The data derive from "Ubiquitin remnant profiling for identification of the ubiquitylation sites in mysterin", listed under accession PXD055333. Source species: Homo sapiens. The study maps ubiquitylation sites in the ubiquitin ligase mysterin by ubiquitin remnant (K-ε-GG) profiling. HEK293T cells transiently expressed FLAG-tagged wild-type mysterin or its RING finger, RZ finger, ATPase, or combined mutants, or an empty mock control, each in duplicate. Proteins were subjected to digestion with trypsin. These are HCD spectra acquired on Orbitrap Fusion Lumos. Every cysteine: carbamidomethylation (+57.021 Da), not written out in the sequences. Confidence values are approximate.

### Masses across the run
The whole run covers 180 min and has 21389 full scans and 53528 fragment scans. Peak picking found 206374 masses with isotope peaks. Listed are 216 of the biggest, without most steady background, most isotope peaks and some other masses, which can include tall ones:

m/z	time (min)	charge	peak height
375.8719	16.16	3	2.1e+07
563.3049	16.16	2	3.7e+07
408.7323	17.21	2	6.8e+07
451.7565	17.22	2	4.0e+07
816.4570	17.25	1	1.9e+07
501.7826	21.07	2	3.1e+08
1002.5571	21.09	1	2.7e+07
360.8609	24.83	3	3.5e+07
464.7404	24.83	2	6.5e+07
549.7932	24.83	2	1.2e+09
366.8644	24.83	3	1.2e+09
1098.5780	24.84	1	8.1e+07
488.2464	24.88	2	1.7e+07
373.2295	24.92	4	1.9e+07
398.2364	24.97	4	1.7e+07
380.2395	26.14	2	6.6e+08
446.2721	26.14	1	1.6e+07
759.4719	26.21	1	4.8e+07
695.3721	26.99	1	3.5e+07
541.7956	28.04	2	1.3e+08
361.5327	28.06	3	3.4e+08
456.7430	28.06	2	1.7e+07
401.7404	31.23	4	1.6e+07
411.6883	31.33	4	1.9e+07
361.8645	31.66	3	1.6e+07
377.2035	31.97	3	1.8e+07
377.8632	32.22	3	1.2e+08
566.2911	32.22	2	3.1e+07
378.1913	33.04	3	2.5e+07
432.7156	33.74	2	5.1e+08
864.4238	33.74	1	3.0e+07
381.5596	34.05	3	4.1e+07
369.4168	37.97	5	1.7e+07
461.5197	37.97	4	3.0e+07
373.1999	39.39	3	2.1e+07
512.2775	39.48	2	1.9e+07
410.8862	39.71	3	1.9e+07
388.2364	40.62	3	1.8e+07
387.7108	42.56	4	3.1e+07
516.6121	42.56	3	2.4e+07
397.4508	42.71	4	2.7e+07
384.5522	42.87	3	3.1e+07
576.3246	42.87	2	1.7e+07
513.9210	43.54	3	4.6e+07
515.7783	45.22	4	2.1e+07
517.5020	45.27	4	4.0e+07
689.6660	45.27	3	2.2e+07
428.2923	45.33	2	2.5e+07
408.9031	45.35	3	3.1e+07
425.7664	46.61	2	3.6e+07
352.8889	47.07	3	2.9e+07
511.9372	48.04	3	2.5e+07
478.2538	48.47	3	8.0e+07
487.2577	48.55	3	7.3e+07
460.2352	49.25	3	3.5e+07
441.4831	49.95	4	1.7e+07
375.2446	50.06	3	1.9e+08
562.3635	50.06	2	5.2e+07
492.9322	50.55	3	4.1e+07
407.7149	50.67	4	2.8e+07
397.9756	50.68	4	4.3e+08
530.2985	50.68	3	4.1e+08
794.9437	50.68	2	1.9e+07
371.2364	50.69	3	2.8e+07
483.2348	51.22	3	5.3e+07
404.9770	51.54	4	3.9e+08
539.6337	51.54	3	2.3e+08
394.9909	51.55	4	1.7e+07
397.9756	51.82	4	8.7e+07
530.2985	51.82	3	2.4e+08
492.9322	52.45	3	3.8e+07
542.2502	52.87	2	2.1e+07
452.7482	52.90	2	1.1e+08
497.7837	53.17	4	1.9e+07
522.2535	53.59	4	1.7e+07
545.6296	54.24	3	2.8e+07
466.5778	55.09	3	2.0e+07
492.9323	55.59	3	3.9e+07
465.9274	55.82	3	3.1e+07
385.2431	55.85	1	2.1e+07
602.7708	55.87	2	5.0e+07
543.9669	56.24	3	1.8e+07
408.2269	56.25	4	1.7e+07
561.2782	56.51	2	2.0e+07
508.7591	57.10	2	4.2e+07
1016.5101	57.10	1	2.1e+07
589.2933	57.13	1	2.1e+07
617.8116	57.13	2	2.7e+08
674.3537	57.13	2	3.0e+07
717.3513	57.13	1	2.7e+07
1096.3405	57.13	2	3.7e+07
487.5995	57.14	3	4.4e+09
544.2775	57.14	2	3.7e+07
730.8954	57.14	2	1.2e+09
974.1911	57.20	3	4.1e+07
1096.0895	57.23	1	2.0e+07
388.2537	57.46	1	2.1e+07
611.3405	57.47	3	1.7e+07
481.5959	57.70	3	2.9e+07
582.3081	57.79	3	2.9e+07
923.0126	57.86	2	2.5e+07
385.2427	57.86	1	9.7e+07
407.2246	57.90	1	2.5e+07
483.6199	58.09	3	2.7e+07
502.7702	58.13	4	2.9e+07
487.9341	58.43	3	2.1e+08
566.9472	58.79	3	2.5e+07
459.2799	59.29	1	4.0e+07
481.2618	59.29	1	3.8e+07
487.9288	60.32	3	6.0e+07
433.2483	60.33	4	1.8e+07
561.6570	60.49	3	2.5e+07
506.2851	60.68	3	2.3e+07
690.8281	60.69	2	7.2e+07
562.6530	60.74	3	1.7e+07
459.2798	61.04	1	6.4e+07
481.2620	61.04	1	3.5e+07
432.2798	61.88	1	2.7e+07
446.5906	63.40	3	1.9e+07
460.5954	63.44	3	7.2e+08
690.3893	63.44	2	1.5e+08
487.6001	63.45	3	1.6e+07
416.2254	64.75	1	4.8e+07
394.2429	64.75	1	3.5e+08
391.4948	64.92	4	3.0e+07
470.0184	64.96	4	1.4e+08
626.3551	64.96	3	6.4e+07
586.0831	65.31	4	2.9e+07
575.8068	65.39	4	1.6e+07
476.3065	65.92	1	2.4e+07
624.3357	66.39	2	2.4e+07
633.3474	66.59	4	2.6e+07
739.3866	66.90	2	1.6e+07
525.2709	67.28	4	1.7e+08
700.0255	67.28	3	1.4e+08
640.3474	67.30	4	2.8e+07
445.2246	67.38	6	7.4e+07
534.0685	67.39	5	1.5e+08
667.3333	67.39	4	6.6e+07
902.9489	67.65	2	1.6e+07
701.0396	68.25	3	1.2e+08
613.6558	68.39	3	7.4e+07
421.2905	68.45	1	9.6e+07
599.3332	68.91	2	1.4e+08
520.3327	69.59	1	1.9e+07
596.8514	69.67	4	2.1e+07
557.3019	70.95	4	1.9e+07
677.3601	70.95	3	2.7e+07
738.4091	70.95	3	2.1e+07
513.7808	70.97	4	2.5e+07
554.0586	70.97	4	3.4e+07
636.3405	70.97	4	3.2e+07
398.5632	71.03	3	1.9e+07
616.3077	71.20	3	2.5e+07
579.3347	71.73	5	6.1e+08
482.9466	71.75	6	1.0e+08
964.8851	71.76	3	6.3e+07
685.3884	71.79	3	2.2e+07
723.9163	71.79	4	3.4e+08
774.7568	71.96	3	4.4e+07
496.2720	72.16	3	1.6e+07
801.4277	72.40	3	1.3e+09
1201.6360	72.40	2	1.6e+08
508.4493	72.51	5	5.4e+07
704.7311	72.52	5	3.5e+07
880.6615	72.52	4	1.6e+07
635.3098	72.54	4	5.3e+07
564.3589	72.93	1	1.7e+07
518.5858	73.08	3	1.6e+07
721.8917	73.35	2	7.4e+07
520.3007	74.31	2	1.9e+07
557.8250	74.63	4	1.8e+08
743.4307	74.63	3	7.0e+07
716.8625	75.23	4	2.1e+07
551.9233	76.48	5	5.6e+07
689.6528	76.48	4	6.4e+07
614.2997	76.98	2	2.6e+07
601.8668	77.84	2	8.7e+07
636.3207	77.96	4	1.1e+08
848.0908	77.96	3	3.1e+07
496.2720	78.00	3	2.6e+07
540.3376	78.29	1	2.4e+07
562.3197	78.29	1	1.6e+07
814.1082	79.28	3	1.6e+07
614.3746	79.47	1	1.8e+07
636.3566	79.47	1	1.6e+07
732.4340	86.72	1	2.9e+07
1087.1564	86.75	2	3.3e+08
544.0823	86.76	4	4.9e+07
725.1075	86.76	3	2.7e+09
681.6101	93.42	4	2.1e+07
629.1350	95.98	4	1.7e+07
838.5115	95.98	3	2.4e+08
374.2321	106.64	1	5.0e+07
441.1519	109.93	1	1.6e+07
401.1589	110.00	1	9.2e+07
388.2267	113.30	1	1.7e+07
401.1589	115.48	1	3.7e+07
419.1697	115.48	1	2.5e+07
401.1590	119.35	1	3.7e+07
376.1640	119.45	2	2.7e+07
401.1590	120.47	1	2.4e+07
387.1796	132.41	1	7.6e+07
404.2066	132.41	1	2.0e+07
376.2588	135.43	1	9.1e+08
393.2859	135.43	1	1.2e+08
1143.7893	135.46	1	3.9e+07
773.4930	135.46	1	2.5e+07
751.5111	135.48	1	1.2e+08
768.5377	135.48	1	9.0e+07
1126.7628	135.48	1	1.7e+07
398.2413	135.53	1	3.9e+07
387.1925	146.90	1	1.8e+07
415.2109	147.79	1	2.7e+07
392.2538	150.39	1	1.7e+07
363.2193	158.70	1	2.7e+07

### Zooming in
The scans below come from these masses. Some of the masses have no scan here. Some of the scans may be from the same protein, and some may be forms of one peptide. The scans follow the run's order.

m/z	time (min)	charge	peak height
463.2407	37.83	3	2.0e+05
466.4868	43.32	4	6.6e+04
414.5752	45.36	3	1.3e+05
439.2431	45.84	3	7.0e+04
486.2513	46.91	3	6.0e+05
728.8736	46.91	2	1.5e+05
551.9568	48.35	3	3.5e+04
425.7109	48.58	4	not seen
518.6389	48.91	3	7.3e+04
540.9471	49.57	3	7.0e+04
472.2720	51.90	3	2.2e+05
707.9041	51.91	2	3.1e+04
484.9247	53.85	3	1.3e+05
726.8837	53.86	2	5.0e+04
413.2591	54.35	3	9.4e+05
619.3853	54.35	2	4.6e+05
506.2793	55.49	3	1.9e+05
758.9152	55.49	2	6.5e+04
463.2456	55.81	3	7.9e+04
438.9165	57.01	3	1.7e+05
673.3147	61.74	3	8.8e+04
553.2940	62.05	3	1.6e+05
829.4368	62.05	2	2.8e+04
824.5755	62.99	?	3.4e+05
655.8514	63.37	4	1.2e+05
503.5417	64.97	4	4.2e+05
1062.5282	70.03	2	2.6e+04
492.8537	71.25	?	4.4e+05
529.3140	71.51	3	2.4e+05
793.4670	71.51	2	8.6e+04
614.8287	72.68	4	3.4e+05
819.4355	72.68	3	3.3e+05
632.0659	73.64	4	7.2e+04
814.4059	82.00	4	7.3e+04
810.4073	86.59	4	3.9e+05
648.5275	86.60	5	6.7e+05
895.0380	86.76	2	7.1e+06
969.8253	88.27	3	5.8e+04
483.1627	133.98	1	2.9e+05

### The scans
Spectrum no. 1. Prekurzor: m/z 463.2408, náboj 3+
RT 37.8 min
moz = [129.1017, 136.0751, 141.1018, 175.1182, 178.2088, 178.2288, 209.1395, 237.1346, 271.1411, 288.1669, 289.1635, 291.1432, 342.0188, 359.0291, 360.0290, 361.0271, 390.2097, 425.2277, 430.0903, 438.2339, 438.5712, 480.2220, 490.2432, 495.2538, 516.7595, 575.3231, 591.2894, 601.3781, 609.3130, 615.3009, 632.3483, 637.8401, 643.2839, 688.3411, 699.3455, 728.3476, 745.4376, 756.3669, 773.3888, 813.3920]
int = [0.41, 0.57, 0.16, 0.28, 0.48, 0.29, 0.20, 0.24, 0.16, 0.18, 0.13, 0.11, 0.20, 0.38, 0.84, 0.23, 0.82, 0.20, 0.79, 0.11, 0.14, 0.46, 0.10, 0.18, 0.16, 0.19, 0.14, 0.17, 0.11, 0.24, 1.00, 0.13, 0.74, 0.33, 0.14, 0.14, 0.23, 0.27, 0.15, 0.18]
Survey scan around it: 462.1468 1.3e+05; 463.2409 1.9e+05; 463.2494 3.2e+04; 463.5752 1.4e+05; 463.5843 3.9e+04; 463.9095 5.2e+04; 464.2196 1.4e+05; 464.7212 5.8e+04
Rank 1: HVENYLK(+114.04)TNR
Reliability: high
Also possible: n/a
Interpreted peaks:
136.0751 imm Y
175.1182 y1
209.1395 a2
237.1346 b2
289.1635 y2
390.2097 y3
480.2220 b4
632.3483 y4
643.2839 b5
745.4376 y5
756.3669 b6

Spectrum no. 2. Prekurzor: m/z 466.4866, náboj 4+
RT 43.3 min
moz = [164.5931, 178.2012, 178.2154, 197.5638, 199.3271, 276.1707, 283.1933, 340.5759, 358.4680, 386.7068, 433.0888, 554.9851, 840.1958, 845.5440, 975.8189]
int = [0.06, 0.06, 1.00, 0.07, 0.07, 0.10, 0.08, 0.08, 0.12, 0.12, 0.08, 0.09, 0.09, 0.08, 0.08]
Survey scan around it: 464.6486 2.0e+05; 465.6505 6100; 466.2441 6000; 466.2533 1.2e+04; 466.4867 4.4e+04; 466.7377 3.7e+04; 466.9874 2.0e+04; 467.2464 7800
Rank 1: K(+114.04)DEDPENKIEFKTR
Reliability: very low
Also possible: KDEDPENK(+114.04)IEFKTR (very low); KDEDPENKIEFK(+114.04)TR (very low)
Too few site-determining ions to place the modification firmly.
Interpreted peaks (first sequence):
276.1707 y2

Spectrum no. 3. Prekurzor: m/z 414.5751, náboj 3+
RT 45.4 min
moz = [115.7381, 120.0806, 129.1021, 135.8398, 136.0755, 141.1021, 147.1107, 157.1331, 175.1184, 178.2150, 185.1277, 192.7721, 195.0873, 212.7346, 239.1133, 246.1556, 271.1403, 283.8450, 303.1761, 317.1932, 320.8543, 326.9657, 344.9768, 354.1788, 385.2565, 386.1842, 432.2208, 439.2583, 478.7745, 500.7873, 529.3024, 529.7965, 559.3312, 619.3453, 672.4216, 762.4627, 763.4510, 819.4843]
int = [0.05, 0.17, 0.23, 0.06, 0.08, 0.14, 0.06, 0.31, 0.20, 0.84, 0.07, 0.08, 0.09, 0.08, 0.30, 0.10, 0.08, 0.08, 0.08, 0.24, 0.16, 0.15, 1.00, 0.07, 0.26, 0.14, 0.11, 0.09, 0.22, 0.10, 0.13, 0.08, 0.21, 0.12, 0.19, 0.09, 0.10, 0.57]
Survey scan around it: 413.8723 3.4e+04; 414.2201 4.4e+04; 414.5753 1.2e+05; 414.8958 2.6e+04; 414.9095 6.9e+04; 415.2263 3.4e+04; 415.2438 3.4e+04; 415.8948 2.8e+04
Rank 1: ALTHFLK(+114.04)AAR
Reliability: high
Also possible: n/a
Interpreted peaks:
120.0806 imm F
157.1331 a2
175.1184 y1
185.1277 b2
246.1556 y2
317.1932 y3
386.1842 internal-THF
478.7745 y7^2+
529.3024 y8^2+
559.3312 y4
672.4216 y5
819.4843 y6

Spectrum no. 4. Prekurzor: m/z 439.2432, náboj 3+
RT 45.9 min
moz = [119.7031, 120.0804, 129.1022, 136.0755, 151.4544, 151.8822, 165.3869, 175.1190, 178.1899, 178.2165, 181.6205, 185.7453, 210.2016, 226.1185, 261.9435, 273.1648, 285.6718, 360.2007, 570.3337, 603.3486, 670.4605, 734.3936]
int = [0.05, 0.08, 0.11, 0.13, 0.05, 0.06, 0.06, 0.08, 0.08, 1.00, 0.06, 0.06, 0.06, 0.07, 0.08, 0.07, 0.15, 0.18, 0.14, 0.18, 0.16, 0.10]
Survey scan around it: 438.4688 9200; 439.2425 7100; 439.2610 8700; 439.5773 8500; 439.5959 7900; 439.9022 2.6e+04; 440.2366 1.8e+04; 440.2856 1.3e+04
Rank 1: no reliable match

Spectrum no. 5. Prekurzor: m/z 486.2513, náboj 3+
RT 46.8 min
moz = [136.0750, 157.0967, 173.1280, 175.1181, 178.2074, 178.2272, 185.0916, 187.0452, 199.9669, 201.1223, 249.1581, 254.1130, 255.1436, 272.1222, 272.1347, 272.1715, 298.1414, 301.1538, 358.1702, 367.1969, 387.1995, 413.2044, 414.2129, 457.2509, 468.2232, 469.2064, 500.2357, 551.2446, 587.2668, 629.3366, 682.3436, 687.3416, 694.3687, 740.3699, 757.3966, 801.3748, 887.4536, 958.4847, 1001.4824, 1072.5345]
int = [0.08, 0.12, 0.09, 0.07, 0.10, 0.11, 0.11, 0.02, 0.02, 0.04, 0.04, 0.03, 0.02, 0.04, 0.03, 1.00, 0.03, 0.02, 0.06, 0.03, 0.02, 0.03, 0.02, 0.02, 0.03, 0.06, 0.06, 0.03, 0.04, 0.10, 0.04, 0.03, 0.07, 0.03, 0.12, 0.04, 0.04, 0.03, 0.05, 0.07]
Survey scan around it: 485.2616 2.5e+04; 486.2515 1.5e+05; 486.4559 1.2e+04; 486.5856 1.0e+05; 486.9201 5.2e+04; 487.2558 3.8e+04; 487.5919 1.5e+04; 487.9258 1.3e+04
Rank 1: SPSIDSIQK(+114.04)DPR
Reliability: high
Also possible: n/a
Interpreted peaks:
157.0967 a2
173.1280 internal-SI-CO
175.1181 y1
185.0916 b2
201.1223 internal-SI
254.1130 b3-H2O
255.1436 y2-NH3
272.1222 b3
272.1715 y2
358.1702 internal-K(+114.04)D
367.1969 b4-H2O
387.1995 y3
413.2044 internal-PSID
500.2357 b5
587.2668 b6
629.3366 y4
682.3436 b7-H2O
740.3699 y5-NH3
757.3966 y5
1072.5345 y8

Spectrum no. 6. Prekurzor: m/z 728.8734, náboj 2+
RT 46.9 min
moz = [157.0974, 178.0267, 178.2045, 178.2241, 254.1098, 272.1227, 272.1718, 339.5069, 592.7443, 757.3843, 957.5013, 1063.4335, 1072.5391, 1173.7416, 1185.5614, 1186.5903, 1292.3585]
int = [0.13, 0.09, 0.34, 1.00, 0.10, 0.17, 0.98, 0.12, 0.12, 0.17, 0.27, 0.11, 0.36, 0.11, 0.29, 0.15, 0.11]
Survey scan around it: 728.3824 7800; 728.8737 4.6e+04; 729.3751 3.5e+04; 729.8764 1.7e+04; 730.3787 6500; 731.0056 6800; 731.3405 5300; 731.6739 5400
The same neutral mass as scan 5, at another charge and at about the same time. Shared peaks include scan 5's b3, y2, y5 and y8.
Rank 1: SPSIDSIQK(+114.04)DPR
Reliability: fairly high
Also possible: n/a
Interpreted peaks:
157.0974 a2
254.1098 b3-H2O
272.1227 b3
272.1718 y2
757.3843 y5
957.5013 y7
1072.5391 y8
1185.5614 b10

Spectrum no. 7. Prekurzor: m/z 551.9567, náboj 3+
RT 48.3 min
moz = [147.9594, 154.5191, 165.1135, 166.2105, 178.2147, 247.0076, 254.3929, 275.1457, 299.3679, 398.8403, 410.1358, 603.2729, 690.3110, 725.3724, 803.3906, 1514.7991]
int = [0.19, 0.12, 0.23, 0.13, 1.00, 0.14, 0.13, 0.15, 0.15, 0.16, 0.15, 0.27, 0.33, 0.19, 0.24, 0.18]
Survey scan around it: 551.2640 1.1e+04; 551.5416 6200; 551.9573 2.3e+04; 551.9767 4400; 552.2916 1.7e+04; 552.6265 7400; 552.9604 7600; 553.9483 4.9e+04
Rank 1: LGPAGNK(+114.04)VISPSEDR
Reliability: low
Also possible: n/a
Interpreted peaks:
603.2729 y5
690.3110 y6
803.3906 y7

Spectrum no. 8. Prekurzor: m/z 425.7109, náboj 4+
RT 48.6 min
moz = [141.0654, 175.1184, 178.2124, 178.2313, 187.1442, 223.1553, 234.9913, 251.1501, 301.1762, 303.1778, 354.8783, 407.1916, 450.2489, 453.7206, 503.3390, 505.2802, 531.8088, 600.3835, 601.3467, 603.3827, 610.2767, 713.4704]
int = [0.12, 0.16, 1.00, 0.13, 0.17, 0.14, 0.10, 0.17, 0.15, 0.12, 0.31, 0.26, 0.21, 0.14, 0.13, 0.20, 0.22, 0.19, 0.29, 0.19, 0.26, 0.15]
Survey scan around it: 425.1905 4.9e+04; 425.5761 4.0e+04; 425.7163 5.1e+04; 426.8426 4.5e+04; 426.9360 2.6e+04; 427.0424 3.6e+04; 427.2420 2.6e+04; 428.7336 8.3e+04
Rank 1: KDYLQAEK(+114.04)CFQR
Reliability: medium
Also possible: K(+114.04)DYLQAEKCFQR (very low)
Too few site-determining ions to place the modification firmly.
Interpreted peaks (first sequence):
175.1184 y1
303.1778 y2
407.1916 b3
450.2489 y3
610.2767 y4

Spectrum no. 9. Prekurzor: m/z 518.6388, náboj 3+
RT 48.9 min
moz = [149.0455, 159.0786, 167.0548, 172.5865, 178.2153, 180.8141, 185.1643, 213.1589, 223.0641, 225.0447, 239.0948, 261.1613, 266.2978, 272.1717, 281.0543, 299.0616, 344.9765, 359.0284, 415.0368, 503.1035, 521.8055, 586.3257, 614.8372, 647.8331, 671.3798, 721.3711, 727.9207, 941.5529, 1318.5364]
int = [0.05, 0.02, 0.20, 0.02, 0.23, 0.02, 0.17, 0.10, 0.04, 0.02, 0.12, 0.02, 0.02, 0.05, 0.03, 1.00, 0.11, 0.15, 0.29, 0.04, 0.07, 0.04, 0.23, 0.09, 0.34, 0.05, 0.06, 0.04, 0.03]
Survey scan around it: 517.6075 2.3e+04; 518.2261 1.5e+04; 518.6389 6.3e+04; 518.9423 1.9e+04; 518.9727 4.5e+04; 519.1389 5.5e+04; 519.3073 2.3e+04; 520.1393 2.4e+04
Rank 1: VLLGETGK(+114.04)EKLPR
Reliability: low
Also possible: VLLGETGKEK(+114.04)LPR (low)
Too few site-determining ions to place the modification firmly.
Interpreted peaks (first sequence):
185.1643 a2
213.1589 b2
272.1717 y2
521.8055 y8^2+
586.3257 y9^2+
614.8372 y10^2+
671.3798 y11^2+
727.9207 y12^2+
941.5529 y7

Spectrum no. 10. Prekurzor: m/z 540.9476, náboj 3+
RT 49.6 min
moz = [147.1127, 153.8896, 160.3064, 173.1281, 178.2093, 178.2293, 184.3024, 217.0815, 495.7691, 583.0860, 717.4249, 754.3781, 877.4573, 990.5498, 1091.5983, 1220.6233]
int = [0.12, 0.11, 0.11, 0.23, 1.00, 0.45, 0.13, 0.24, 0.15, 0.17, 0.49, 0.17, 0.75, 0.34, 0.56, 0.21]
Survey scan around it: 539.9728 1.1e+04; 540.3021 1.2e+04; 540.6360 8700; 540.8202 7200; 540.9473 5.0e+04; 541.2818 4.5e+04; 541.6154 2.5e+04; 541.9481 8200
Rank 1: ISEAETLCTK(+114.04)NLK
Reliability: fairly high
Also possible: n/a
Interpreted peaks:
147.1127 y1
173.1281 a2
217.0815 internal-SE
495.7691 y7^2+
717.4249 y5
754.3781 y12^2+
877.4573 y6
990.5498 y7
1091.5983 y8
1220.6233 y9

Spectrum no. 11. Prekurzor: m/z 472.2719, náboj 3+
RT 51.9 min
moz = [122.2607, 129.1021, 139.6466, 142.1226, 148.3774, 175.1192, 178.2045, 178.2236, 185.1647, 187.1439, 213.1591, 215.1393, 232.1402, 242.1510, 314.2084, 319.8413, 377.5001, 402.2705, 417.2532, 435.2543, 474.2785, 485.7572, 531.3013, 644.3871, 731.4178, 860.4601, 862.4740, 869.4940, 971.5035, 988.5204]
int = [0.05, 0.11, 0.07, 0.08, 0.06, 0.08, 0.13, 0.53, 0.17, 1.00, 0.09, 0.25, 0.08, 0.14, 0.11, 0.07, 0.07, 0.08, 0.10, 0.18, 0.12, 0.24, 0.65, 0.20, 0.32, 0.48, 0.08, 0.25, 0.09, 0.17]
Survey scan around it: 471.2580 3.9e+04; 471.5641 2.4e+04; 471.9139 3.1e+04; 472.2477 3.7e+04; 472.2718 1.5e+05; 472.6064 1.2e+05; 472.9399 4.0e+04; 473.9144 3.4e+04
Rank 1: TIVLQESIGK(+114.04)GR
Reliability: high
Also possible: n/a
Interpreted peaks:
175.1192 y1
185.1647 internal-IV-CO
187.1439 a2
213.1591 internal-IV
215.1393 b2
232.1402 y2
242.1510 internal-LQ
314.2084 b3
474.2785 y3
485.7572 y8-H2O^2+
531.3013 y4
644.3871 y5
731.4178 y6
860.4601 y7
988.5204 y8

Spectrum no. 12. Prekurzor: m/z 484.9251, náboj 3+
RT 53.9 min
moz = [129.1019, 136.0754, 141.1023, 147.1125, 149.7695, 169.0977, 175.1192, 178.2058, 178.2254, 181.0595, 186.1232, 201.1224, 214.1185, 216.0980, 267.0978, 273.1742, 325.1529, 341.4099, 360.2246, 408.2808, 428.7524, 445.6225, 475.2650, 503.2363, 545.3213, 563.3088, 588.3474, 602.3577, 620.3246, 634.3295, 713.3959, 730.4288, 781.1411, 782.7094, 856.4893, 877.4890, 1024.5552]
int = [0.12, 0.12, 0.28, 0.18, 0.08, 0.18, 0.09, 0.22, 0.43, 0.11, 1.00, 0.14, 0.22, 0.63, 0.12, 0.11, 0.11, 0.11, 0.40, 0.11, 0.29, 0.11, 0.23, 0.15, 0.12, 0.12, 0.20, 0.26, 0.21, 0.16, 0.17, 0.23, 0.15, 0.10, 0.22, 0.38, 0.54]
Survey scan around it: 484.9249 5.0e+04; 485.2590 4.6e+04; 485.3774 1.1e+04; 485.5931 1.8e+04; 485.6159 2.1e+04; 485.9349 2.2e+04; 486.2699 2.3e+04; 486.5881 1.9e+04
Rank 1: NVSQFFQK(+114.04)GGVK
Reliability: high
Also possible: n/a
Interpreted peaks:
129.1019 y1-H2O
147.1125 y1
186.1232 a2
214.1185 b2
216.0980 internal-SQ
360.2246 y4
602.3577 y5
620.3246 y10^2+
713.3959 y6-NH3
730.4288 y6
877.4890 y7
1024.5552 y8

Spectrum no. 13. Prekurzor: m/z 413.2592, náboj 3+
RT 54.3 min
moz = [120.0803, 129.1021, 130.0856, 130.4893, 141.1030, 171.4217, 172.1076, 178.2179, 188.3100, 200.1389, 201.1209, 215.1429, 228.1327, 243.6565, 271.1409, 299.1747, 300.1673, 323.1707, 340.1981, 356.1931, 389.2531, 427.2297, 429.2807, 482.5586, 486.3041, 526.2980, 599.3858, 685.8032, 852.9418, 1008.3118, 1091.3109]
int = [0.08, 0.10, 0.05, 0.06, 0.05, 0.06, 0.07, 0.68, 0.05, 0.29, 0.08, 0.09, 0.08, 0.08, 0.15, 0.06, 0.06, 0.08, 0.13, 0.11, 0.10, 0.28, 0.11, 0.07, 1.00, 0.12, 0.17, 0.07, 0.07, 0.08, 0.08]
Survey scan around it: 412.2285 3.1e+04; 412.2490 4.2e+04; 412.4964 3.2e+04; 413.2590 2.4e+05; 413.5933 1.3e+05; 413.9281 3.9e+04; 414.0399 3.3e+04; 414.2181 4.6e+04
Rank 1: NIQAVLLPK(+114.04)K
Reliability: high
Also possible: n/a
Interpreted peaks:
129.1021 y1-H2O
130.0856 y1-NH3
200.1389 a2
228.1327 b2
243.6565 y3^2+
340.1981 internal-PK(+114.04)
356.1931 b3
389.2531 y2
427.2297 b4
486.3041 y3
526.2980 b5
599.3858 y4

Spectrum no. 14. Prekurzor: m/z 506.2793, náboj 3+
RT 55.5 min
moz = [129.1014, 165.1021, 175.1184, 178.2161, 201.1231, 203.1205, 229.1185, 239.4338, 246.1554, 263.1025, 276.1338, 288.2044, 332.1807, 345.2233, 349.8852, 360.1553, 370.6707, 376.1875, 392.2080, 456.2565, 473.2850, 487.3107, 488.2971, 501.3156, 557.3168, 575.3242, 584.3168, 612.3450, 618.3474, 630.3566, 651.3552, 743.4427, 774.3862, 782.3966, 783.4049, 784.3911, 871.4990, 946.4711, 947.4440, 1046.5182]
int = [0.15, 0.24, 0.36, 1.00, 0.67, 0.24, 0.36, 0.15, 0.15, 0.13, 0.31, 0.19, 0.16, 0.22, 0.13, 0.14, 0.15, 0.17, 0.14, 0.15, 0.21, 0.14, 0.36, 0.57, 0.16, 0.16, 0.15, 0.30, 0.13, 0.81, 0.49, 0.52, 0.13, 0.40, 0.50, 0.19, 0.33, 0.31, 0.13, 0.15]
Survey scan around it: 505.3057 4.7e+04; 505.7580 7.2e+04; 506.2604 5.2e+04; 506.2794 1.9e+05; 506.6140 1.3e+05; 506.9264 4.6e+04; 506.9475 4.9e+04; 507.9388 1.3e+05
Rank 1: FQQK(+114.04)QIENVLR
Reliability: high
Also possible: n/a
Interpreted peaks:
175.1184 y1
276.1338 b2
288.2044 y2
501.3156 y4
557.3168 y8^2+
612.3450 y5-H2O
630.3566 y5
743.4427 y6
774.3862 b5
871.4990 y7

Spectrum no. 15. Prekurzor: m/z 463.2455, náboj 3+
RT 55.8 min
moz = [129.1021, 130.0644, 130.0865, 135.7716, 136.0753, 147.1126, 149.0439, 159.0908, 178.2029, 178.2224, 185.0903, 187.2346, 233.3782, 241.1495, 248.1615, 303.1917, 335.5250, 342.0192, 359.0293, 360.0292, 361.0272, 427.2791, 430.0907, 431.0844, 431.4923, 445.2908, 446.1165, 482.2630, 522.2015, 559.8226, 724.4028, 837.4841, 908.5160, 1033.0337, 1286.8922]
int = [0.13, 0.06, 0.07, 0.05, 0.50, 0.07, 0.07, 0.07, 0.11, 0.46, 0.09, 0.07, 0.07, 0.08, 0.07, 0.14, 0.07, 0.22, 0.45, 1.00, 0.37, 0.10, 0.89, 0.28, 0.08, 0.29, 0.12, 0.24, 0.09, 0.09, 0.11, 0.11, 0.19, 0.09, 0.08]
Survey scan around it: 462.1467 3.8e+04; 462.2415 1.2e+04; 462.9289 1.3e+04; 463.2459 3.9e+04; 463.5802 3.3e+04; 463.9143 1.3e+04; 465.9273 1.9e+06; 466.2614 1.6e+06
Rank 1: GGYTTALK(+114.04)SFTK
Reliability: high
Also possible: n/a
Interpreted peaks:
129.1021 y1-H2O
130.0865 y1-NH3
136.0753 imm Y
147.1126 y1
248.1615 y2
482.2630 y4
724.4028 y5
837.4841 y6
908.5160 y7

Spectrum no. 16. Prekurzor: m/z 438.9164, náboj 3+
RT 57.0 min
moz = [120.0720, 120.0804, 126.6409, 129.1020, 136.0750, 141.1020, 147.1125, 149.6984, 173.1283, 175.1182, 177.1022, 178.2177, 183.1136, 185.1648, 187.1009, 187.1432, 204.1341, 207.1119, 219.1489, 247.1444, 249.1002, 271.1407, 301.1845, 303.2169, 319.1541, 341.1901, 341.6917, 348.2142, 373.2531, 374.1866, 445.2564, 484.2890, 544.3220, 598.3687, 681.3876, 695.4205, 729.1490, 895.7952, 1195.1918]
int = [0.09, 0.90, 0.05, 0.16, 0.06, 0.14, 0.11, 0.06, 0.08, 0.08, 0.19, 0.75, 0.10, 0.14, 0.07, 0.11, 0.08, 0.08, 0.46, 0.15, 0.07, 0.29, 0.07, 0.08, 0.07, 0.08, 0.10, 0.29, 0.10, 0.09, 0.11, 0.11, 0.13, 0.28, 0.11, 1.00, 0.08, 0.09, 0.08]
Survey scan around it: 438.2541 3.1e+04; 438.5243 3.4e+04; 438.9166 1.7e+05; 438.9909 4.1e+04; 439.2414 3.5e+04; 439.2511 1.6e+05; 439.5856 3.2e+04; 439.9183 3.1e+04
Rank 1: FVMK(+114.04)PPQVVR
Reliability: high
Also possible: n/a
Interpreted peaks:
120.0804 imm F
175.1182 y1
219.1489 a2
247.1444 b2
348.2142 y6^2+
373.2531 y3
374.1866 internal-MK(+114.04)
484.2890 y4-NH3
598.3687 y5
695.4205 y6

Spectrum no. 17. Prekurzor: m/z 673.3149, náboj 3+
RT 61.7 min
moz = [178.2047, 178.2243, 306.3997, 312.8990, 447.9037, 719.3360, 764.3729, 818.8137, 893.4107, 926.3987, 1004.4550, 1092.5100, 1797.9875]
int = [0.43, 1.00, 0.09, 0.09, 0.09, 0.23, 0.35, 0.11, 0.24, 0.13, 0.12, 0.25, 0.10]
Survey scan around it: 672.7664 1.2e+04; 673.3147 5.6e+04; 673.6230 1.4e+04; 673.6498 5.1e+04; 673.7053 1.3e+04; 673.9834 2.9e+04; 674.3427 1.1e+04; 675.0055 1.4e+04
Rank 1: TSDFNTFLAQEGCTK(+114.04)GK
Reliability: low
Also possible: n/a
Interpreted peaks:
764.3729 y6
893.4107 y7
1004.4550 y8-NH3
1092.5100 y9

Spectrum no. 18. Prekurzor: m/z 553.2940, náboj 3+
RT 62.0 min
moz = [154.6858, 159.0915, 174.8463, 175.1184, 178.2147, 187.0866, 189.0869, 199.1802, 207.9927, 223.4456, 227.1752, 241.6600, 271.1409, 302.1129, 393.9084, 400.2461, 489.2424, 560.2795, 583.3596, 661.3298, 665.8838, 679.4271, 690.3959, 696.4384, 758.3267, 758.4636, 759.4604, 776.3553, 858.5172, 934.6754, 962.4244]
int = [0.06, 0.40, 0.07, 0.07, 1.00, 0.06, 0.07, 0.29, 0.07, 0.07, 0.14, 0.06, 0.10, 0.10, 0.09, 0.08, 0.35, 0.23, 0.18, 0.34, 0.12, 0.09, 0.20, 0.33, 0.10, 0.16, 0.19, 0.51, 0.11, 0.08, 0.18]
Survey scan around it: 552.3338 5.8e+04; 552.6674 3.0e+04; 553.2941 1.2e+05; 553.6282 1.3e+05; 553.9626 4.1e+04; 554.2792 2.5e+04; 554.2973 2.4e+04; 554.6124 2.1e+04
Rank 1: VK(+114.04)LQIWDTAGQER
Reliability: high
Also possible: n/a
Interpreted peaks:
159.0915 imm W
175.1184 y1
302.1129 internal-WD
489.2424 y4
560.2795 y5
583.3596 b4
661.3298 y6
679.4271 b5-NH3
696.4384 b5
776.3553 y7
962.4244 y8

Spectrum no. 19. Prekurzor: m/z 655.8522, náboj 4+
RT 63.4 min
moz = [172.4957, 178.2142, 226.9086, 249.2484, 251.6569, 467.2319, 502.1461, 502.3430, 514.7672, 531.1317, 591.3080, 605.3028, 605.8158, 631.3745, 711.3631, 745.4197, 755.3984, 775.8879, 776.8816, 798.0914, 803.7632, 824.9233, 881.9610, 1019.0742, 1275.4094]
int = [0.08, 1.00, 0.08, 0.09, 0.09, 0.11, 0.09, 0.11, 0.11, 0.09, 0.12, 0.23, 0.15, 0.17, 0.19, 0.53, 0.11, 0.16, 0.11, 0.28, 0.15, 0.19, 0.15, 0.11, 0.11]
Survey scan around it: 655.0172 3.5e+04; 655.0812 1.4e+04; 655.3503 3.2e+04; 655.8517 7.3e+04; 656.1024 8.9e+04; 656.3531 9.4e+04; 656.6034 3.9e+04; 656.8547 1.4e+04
Rank 1: (+42.01)-AVPETRPNHTIYINNLNEK(+114.04)IK
Reliability: medium
Also possible: (+42.01)-AVPETRPNHTIYINNLNEKIK(+114.04) (very low)
Too few site-determining ions to place the modification firmly.
Interpreted peaks (first sequence):
502.3430 y3
631.3745 y4
711.3631 b12^2+
745.4197 y5
824.9233 b14^2+
881.9610 b15^2+

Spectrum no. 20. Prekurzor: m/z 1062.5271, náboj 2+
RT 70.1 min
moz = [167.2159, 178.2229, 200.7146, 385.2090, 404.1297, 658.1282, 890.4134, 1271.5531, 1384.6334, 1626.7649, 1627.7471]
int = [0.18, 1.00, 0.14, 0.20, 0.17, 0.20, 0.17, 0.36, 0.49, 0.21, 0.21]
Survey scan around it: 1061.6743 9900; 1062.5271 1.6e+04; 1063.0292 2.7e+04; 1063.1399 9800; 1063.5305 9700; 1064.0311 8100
Rank 1: AEALIK(+114.04)LSDYDSSEEAIR
Reliability: low
Also possible: n/a
Interpreted peaks:
385.2090 b4
1271.5531 y11
1384.6334 y12
1626.7649 y13

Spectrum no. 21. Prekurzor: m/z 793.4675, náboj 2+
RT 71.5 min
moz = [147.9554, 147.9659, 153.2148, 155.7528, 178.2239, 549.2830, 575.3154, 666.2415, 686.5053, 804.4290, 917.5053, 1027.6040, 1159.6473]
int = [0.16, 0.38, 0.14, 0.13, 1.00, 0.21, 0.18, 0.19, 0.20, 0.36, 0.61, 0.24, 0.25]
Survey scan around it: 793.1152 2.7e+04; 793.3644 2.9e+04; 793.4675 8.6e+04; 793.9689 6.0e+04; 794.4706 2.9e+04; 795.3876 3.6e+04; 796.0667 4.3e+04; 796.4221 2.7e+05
Rank 1: ISLLK(+114.04)LTQGETLR
Reliability: fairly high
Also possible: n/a
Interpreted peaks:
575.3154 y5
804.4290 y7
917.5053 y8
1159.6473 y9

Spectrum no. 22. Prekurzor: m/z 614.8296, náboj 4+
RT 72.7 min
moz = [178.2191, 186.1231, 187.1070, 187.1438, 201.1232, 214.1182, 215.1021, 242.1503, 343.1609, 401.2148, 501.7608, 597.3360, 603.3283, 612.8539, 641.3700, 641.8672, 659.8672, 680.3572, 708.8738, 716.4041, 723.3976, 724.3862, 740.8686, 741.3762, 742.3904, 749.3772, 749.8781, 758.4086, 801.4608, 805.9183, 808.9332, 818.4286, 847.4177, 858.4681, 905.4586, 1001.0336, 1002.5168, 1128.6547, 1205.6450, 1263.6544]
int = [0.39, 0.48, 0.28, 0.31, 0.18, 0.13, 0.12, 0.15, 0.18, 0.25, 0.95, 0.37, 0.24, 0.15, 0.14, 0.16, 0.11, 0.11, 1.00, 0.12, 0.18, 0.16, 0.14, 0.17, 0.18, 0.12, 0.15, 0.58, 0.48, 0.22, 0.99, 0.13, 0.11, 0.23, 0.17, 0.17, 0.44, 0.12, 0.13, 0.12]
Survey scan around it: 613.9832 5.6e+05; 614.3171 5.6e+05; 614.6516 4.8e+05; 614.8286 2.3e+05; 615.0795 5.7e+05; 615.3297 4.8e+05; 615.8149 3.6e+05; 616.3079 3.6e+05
Rank 1: DVQIGDIVTVGECRPLSK(+114.04)TVR
Reliability: fairly high
Also possible: n/a
Interpreted peaks:
187.1070 a2
215.1021 b2
343.1609 b3
680.3572 y10^2+
708.8738 y11^2+
741.3762 b7
758.4086 y12^2+
808.9332 y13^2+
858.4681 y14^2+
1001.0336 y17^2+

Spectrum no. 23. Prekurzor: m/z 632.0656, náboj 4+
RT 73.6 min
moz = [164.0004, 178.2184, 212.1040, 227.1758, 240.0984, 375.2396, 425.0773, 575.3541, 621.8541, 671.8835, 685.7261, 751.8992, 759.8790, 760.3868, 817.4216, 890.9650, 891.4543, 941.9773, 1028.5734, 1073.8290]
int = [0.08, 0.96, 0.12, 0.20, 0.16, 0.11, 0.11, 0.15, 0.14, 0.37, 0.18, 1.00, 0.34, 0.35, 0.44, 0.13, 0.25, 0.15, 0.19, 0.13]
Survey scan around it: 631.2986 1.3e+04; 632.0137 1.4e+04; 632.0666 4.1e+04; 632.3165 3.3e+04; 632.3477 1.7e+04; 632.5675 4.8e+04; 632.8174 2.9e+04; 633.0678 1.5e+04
Rank 1: EQGSK(+114.04)TFMCTGRPGWLTVSLR
Reliability: fairly high
Also possible: n/a
Interpreted peaks:
240.0984 b2-H2O
375.2396 y3
575.3541 y5
671.8835 y12^2+
751.8992 y13^2+
817.4216 y14^2+
890.9650 y15^2+
1028.5734 y9

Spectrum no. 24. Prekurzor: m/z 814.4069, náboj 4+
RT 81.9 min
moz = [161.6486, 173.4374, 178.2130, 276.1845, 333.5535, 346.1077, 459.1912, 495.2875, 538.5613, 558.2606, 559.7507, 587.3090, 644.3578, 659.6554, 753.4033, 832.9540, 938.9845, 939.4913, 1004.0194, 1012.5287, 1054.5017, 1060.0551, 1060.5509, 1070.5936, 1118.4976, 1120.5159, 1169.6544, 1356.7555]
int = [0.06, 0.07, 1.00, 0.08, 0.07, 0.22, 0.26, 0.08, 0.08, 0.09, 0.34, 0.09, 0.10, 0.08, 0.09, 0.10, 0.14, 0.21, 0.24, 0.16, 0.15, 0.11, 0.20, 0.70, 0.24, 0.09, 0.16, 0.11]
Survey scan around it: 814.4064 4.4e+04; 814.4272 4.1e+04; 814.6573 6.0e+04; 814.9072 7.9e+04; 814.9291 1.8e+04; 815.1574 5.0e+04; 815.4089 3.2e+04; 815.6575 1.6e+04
Rank 1: NIGSNRPLSPHITIYSWSLPMAM(+15.99)SICHR
Reliability: very low
Also possible: NIGSNRPLSPHITIYSWSLPM(+15.99)AMSICHR (very low)
Too few site-determining ions to place the modification firmly.
Interpreted peaks (first sequence):
559.7507 y9^2+
587.3090 b11^2+
939.4913 b9
1004.0194 b18-NH3^2+
1012.5287 b18^2+
1054.5017 y9-CH4SO
1060.0551 b19-H2O^2+
1060.5509 b19-NH3^2+
1118.4976 y9

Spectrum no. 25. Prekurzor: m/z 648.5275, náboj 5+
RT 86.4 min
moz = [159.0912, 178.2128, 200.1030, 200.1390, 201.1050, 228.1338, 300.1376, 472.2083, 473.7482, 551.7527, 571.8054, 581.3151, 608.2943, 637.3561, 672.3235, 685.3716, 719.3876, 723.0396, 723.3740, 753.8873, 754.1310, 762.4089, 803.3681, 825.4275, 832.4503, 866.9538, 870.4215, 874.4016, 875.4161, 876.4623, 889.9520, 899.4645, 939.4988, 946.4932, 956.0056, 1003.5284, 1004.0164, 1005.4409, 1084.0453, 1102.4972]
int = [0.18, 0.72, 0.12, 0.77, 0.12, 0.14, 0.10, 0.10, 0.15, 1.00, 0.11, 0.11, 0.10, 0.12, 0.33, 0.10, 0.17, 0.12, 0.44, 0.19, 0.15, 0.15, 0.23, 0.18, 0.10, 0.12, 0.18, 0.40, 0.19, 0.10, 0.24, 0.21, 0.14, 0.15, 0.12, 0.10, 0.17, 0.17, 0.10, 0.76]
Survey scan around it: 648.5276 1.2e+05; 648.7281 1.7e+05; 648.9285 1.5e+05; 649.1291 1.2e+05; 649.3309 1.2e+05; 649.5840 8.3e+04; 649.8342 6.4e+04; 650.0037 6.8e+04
Rank 1: NIGSNRPLSPHITIYSWSLPMAMSICHR
Reliability: fairly high
Also possible: n/a
Interpreted peaks:
159.0912 imm W
200.1390 a2
228.1338 b2
300.1376 internal-PMA
472.2083 y3
551.7527 y9^2+
608.2943 y10^2+
672.3235 y5
685.3716 b13-H2O^2+
803.3681 y6
832.4503 b15^2+
866.9538 b16-H2O^2+
874.4016 y7
939.4988 b9
1004.0164 b18-NH3^2+
1005.4409 y8
1102.4972 y9

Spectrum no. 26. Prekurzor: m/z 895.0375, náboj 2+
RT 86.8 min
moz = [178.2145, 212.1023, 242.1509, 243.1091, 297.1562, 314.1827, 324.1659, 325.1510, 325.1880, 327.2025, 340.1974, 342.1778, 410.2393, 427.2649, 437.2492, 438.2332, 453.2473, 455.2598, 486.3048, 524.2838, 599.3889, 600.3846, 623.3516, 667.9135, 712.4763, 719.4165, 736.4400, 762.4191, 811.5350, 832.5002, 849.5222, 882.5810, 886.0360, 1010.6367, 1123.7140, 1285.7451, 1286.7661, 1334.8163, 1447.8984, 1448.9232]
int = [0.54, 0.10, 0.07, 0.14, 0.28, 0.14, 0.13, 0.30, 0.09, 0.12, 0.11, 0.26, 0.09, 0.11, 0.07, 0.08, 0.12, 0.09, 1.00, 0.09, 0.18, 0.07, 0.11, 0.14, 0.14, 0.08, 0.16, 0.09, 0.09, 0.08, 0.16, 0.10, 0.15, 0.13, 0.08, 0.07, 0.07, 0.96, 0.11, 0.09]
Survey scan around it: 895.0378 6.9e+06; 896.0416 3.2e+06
Rank 1: QGGVLPNIQAVLLPK(+114.04)K
Reliability: high
Also possible: n/a
Interpreted peaks:
212.1023 internal-PN
242.1509 internal-IQ
243.1091 b3
314.1827 a4
324.1659 b4-H2O
325.1510 b4-NH3
325.1880 internal-LPN
327.2025 internal-GGVL
340.1974 internal-PK(+114.04)
342.1778 b4
427.2649 a5
437.2492 b5-H2O
438.2332 b5-NH3
453.2473 internal-PNIQ
455.2598 b5
486.3048 y3
524.2838 internal-PNIQA
599.3889 y4
623.3516 internal-PNIQAV
667.9135 y11^2+
712.4763 y5
762.4191 b8-NH3
811.5350 y6
882.5810 y7
886.0360 parent-H2O^2+
1010.6367 y8
1123.7140 y9
1334.8163 y11
1447.8984 y12

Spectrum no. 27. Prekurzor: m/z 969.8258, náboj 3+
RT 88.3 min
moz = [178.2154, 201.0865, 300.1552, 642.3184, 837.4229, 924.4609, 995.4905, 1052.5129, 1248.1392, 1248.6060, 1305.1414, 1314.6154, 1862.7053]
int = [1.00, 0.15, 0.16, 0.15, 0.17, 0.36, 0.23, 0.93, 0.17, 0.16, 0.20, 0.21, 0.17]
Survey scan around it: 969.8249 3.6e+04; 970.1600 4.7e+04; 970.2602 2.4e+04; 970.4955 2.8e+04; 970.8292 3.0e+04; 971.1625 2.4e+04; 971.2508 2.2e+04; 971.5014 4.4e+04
Rank 1: EAVLSCSQALK(+114.04)IVDNLGASGNSLYQR
Reliability: fairly high
Also possible: n/a
Interpreted peaks:
201.0865 b2
300.1552 b3
642.3184 b11-H2O^2+
837.4229 y7
924.4609 y8
995.4905 y9
1052.5129 y10

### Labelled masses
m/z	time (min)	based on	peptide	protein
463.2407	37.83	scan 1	HVENYLK(+114.04)TNR	DHCR24
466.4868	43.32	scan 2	K(+114.04)DEDPENKIEFKTR (only a guess)	IK, if the peptide is right
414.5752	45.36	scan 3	ALTHFLK(+114.04)AAR	SKIC3
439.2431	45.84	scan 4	no label	-
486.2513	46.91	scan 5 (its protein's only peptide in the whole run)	SPSIDSIQK(+114.04)DPR	CTNND2 (or a close relative) (rests on one peptide)
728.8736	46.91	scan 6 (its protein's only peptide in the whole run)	SPSIDSIQK(+114.04)DPR	CTNND2 (or a close relative) (rests on one peptide)
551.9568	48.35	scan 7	LGPAGNK(+114.04)VISPSEDR (uncertain)	PRKCA, if the peptide is right
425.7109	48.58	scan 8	KDYLQAEK(+114.04)CFQR (site uncertain)	SKIC3
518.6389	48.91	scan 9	VLLGETGK(+114.04)EKLPR (site uncertain)	RPS11
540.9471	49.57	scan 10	ISEAETLCTK(+114.04)NLK	SKIC3
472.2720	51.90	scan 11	TIVLQESIGK(+114.04)GR	TGFBR1
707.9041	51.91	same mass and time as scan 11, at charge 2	TIVLQESIGK(+114.04)GR	TGFBR1
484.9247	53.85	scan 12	NVSQFFQK(+114.04)GGVK	RIOK3
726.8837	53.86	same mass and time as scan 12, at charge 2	NVSQFFQK(+114.04)GGVK	RIOK3
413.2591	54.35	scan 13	NIQAVLLPK(+114.04)K	H2AX (or a close relative)
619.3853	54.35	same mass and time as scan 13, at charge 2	NIQAVLLPK(+114.04)K	H2AX (or a close relative)
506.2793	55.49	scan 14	FQQK(+114.04)QIENVLR	EIF2S2
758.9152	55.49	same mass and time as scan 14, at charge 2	FQQK(+114.04)QIENVLR	EIF2S2
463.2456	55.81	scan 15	GGYTTALK(+114.04)SFTK	SKIC3
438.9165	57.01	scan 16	FVMK(+114.04)PPQVVR	EIF2S2
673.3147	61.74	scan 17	TSDFNTFLAQEGCTK(+114.04)GK (uncertain)	CHORDC1, if the peptide is right
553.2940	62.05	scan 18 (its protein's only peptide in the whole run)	VK(+114.04)LQIWDTAGQER	RAB35 (or a close relative) (rests on one peptide)
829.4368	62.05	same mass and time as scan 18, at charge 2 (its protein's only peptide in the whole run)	VK(+114.04)LQIWDTAGQER	RAB35 (or a close relative) (rests on one peptide)
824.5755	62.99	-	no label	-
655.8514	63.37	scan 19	(+42.01)-AVPETRPNHTIYINNLNEK(+114.04)IK (site uncertain)	SNRPA
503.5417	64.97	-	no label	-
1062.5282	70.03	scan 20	AEALIK(+114.04)LSDYDSSEEAIR (uncertain)	SKIC3, if the peptide is right
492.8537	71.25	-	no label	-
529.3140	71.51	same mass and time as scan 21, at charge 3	ISLLK(+114.04)LTQGETLR	DHCR24
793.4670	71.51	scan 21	ISLLK(+114.04)LTQGETLR	DHCR24
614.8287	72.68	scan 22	DVQIGDIVTVGECRPLSK(+114.04)TVR	RPS11
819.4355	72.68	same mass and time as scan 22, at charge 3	DVQIGDIVTVGECRPLSK(+114.04)TVR	RPS11
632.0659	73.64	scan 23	EQGSK(+114.04)TFMCTGRPGWLTVSLR	DHCR24
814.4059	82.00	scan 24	NIGSNRPLSPHITIYSWSLPMAM(+15.99)SICHR (only a guess)	SDHC, if the peptide is right
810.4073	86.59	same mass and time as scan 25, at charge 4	NIGSNRPLSPHITIYSWSLPMAMSICHR	SDHC
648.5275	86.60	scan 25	NIGSNRPLSPHITIYSWSLPMAMSICHR	SDHC
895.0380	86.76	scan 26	QGGVLPNIQAVLLPK(+114.04)K	H2AX (or a close relative)
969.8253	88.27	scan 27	EAVLSCSQALK(+114.04)IVDNLGASGNSLYQR	SKIC3
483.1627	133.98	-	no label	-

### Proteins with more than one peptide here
- Scans 1, 21 and 23: 3 peptides of Delta(24)-sterol reductase (DHCR24, Q15392). These scans cover residues 83-103, 307-316 and 363-375 of its 516 residues.
- Scans 3, 8, 10, 15 and 27: 5 peptides of Superkiller complex protein 3 (SKIC3, Q6PGP7). These scans cover residues 324-349, 434-445, 478-487, 612-623 and 1342-1354 of its 1564 residues. Scan 20 may belong here too.
- Scans 9 and 22: 2 peptides of Small ribosomal subunit protein uS17 (RPS11, P62280). These scans cover residues 23-35 and 119-139 of its 158 residues.
- Scans 13 and 26: 2 peptides of Histone H2AX (H2AX, P16104). These scans cover residues 105-120 of its 143 residues. Each could also come from a close relative.
- Scans 14 and 16: 2 peptides of Eukaryotic translation initiation factor 2 subunit 2 (EIF2S2, P20042). These scans cover residues 202-211 and 262-272 of its 333 residues.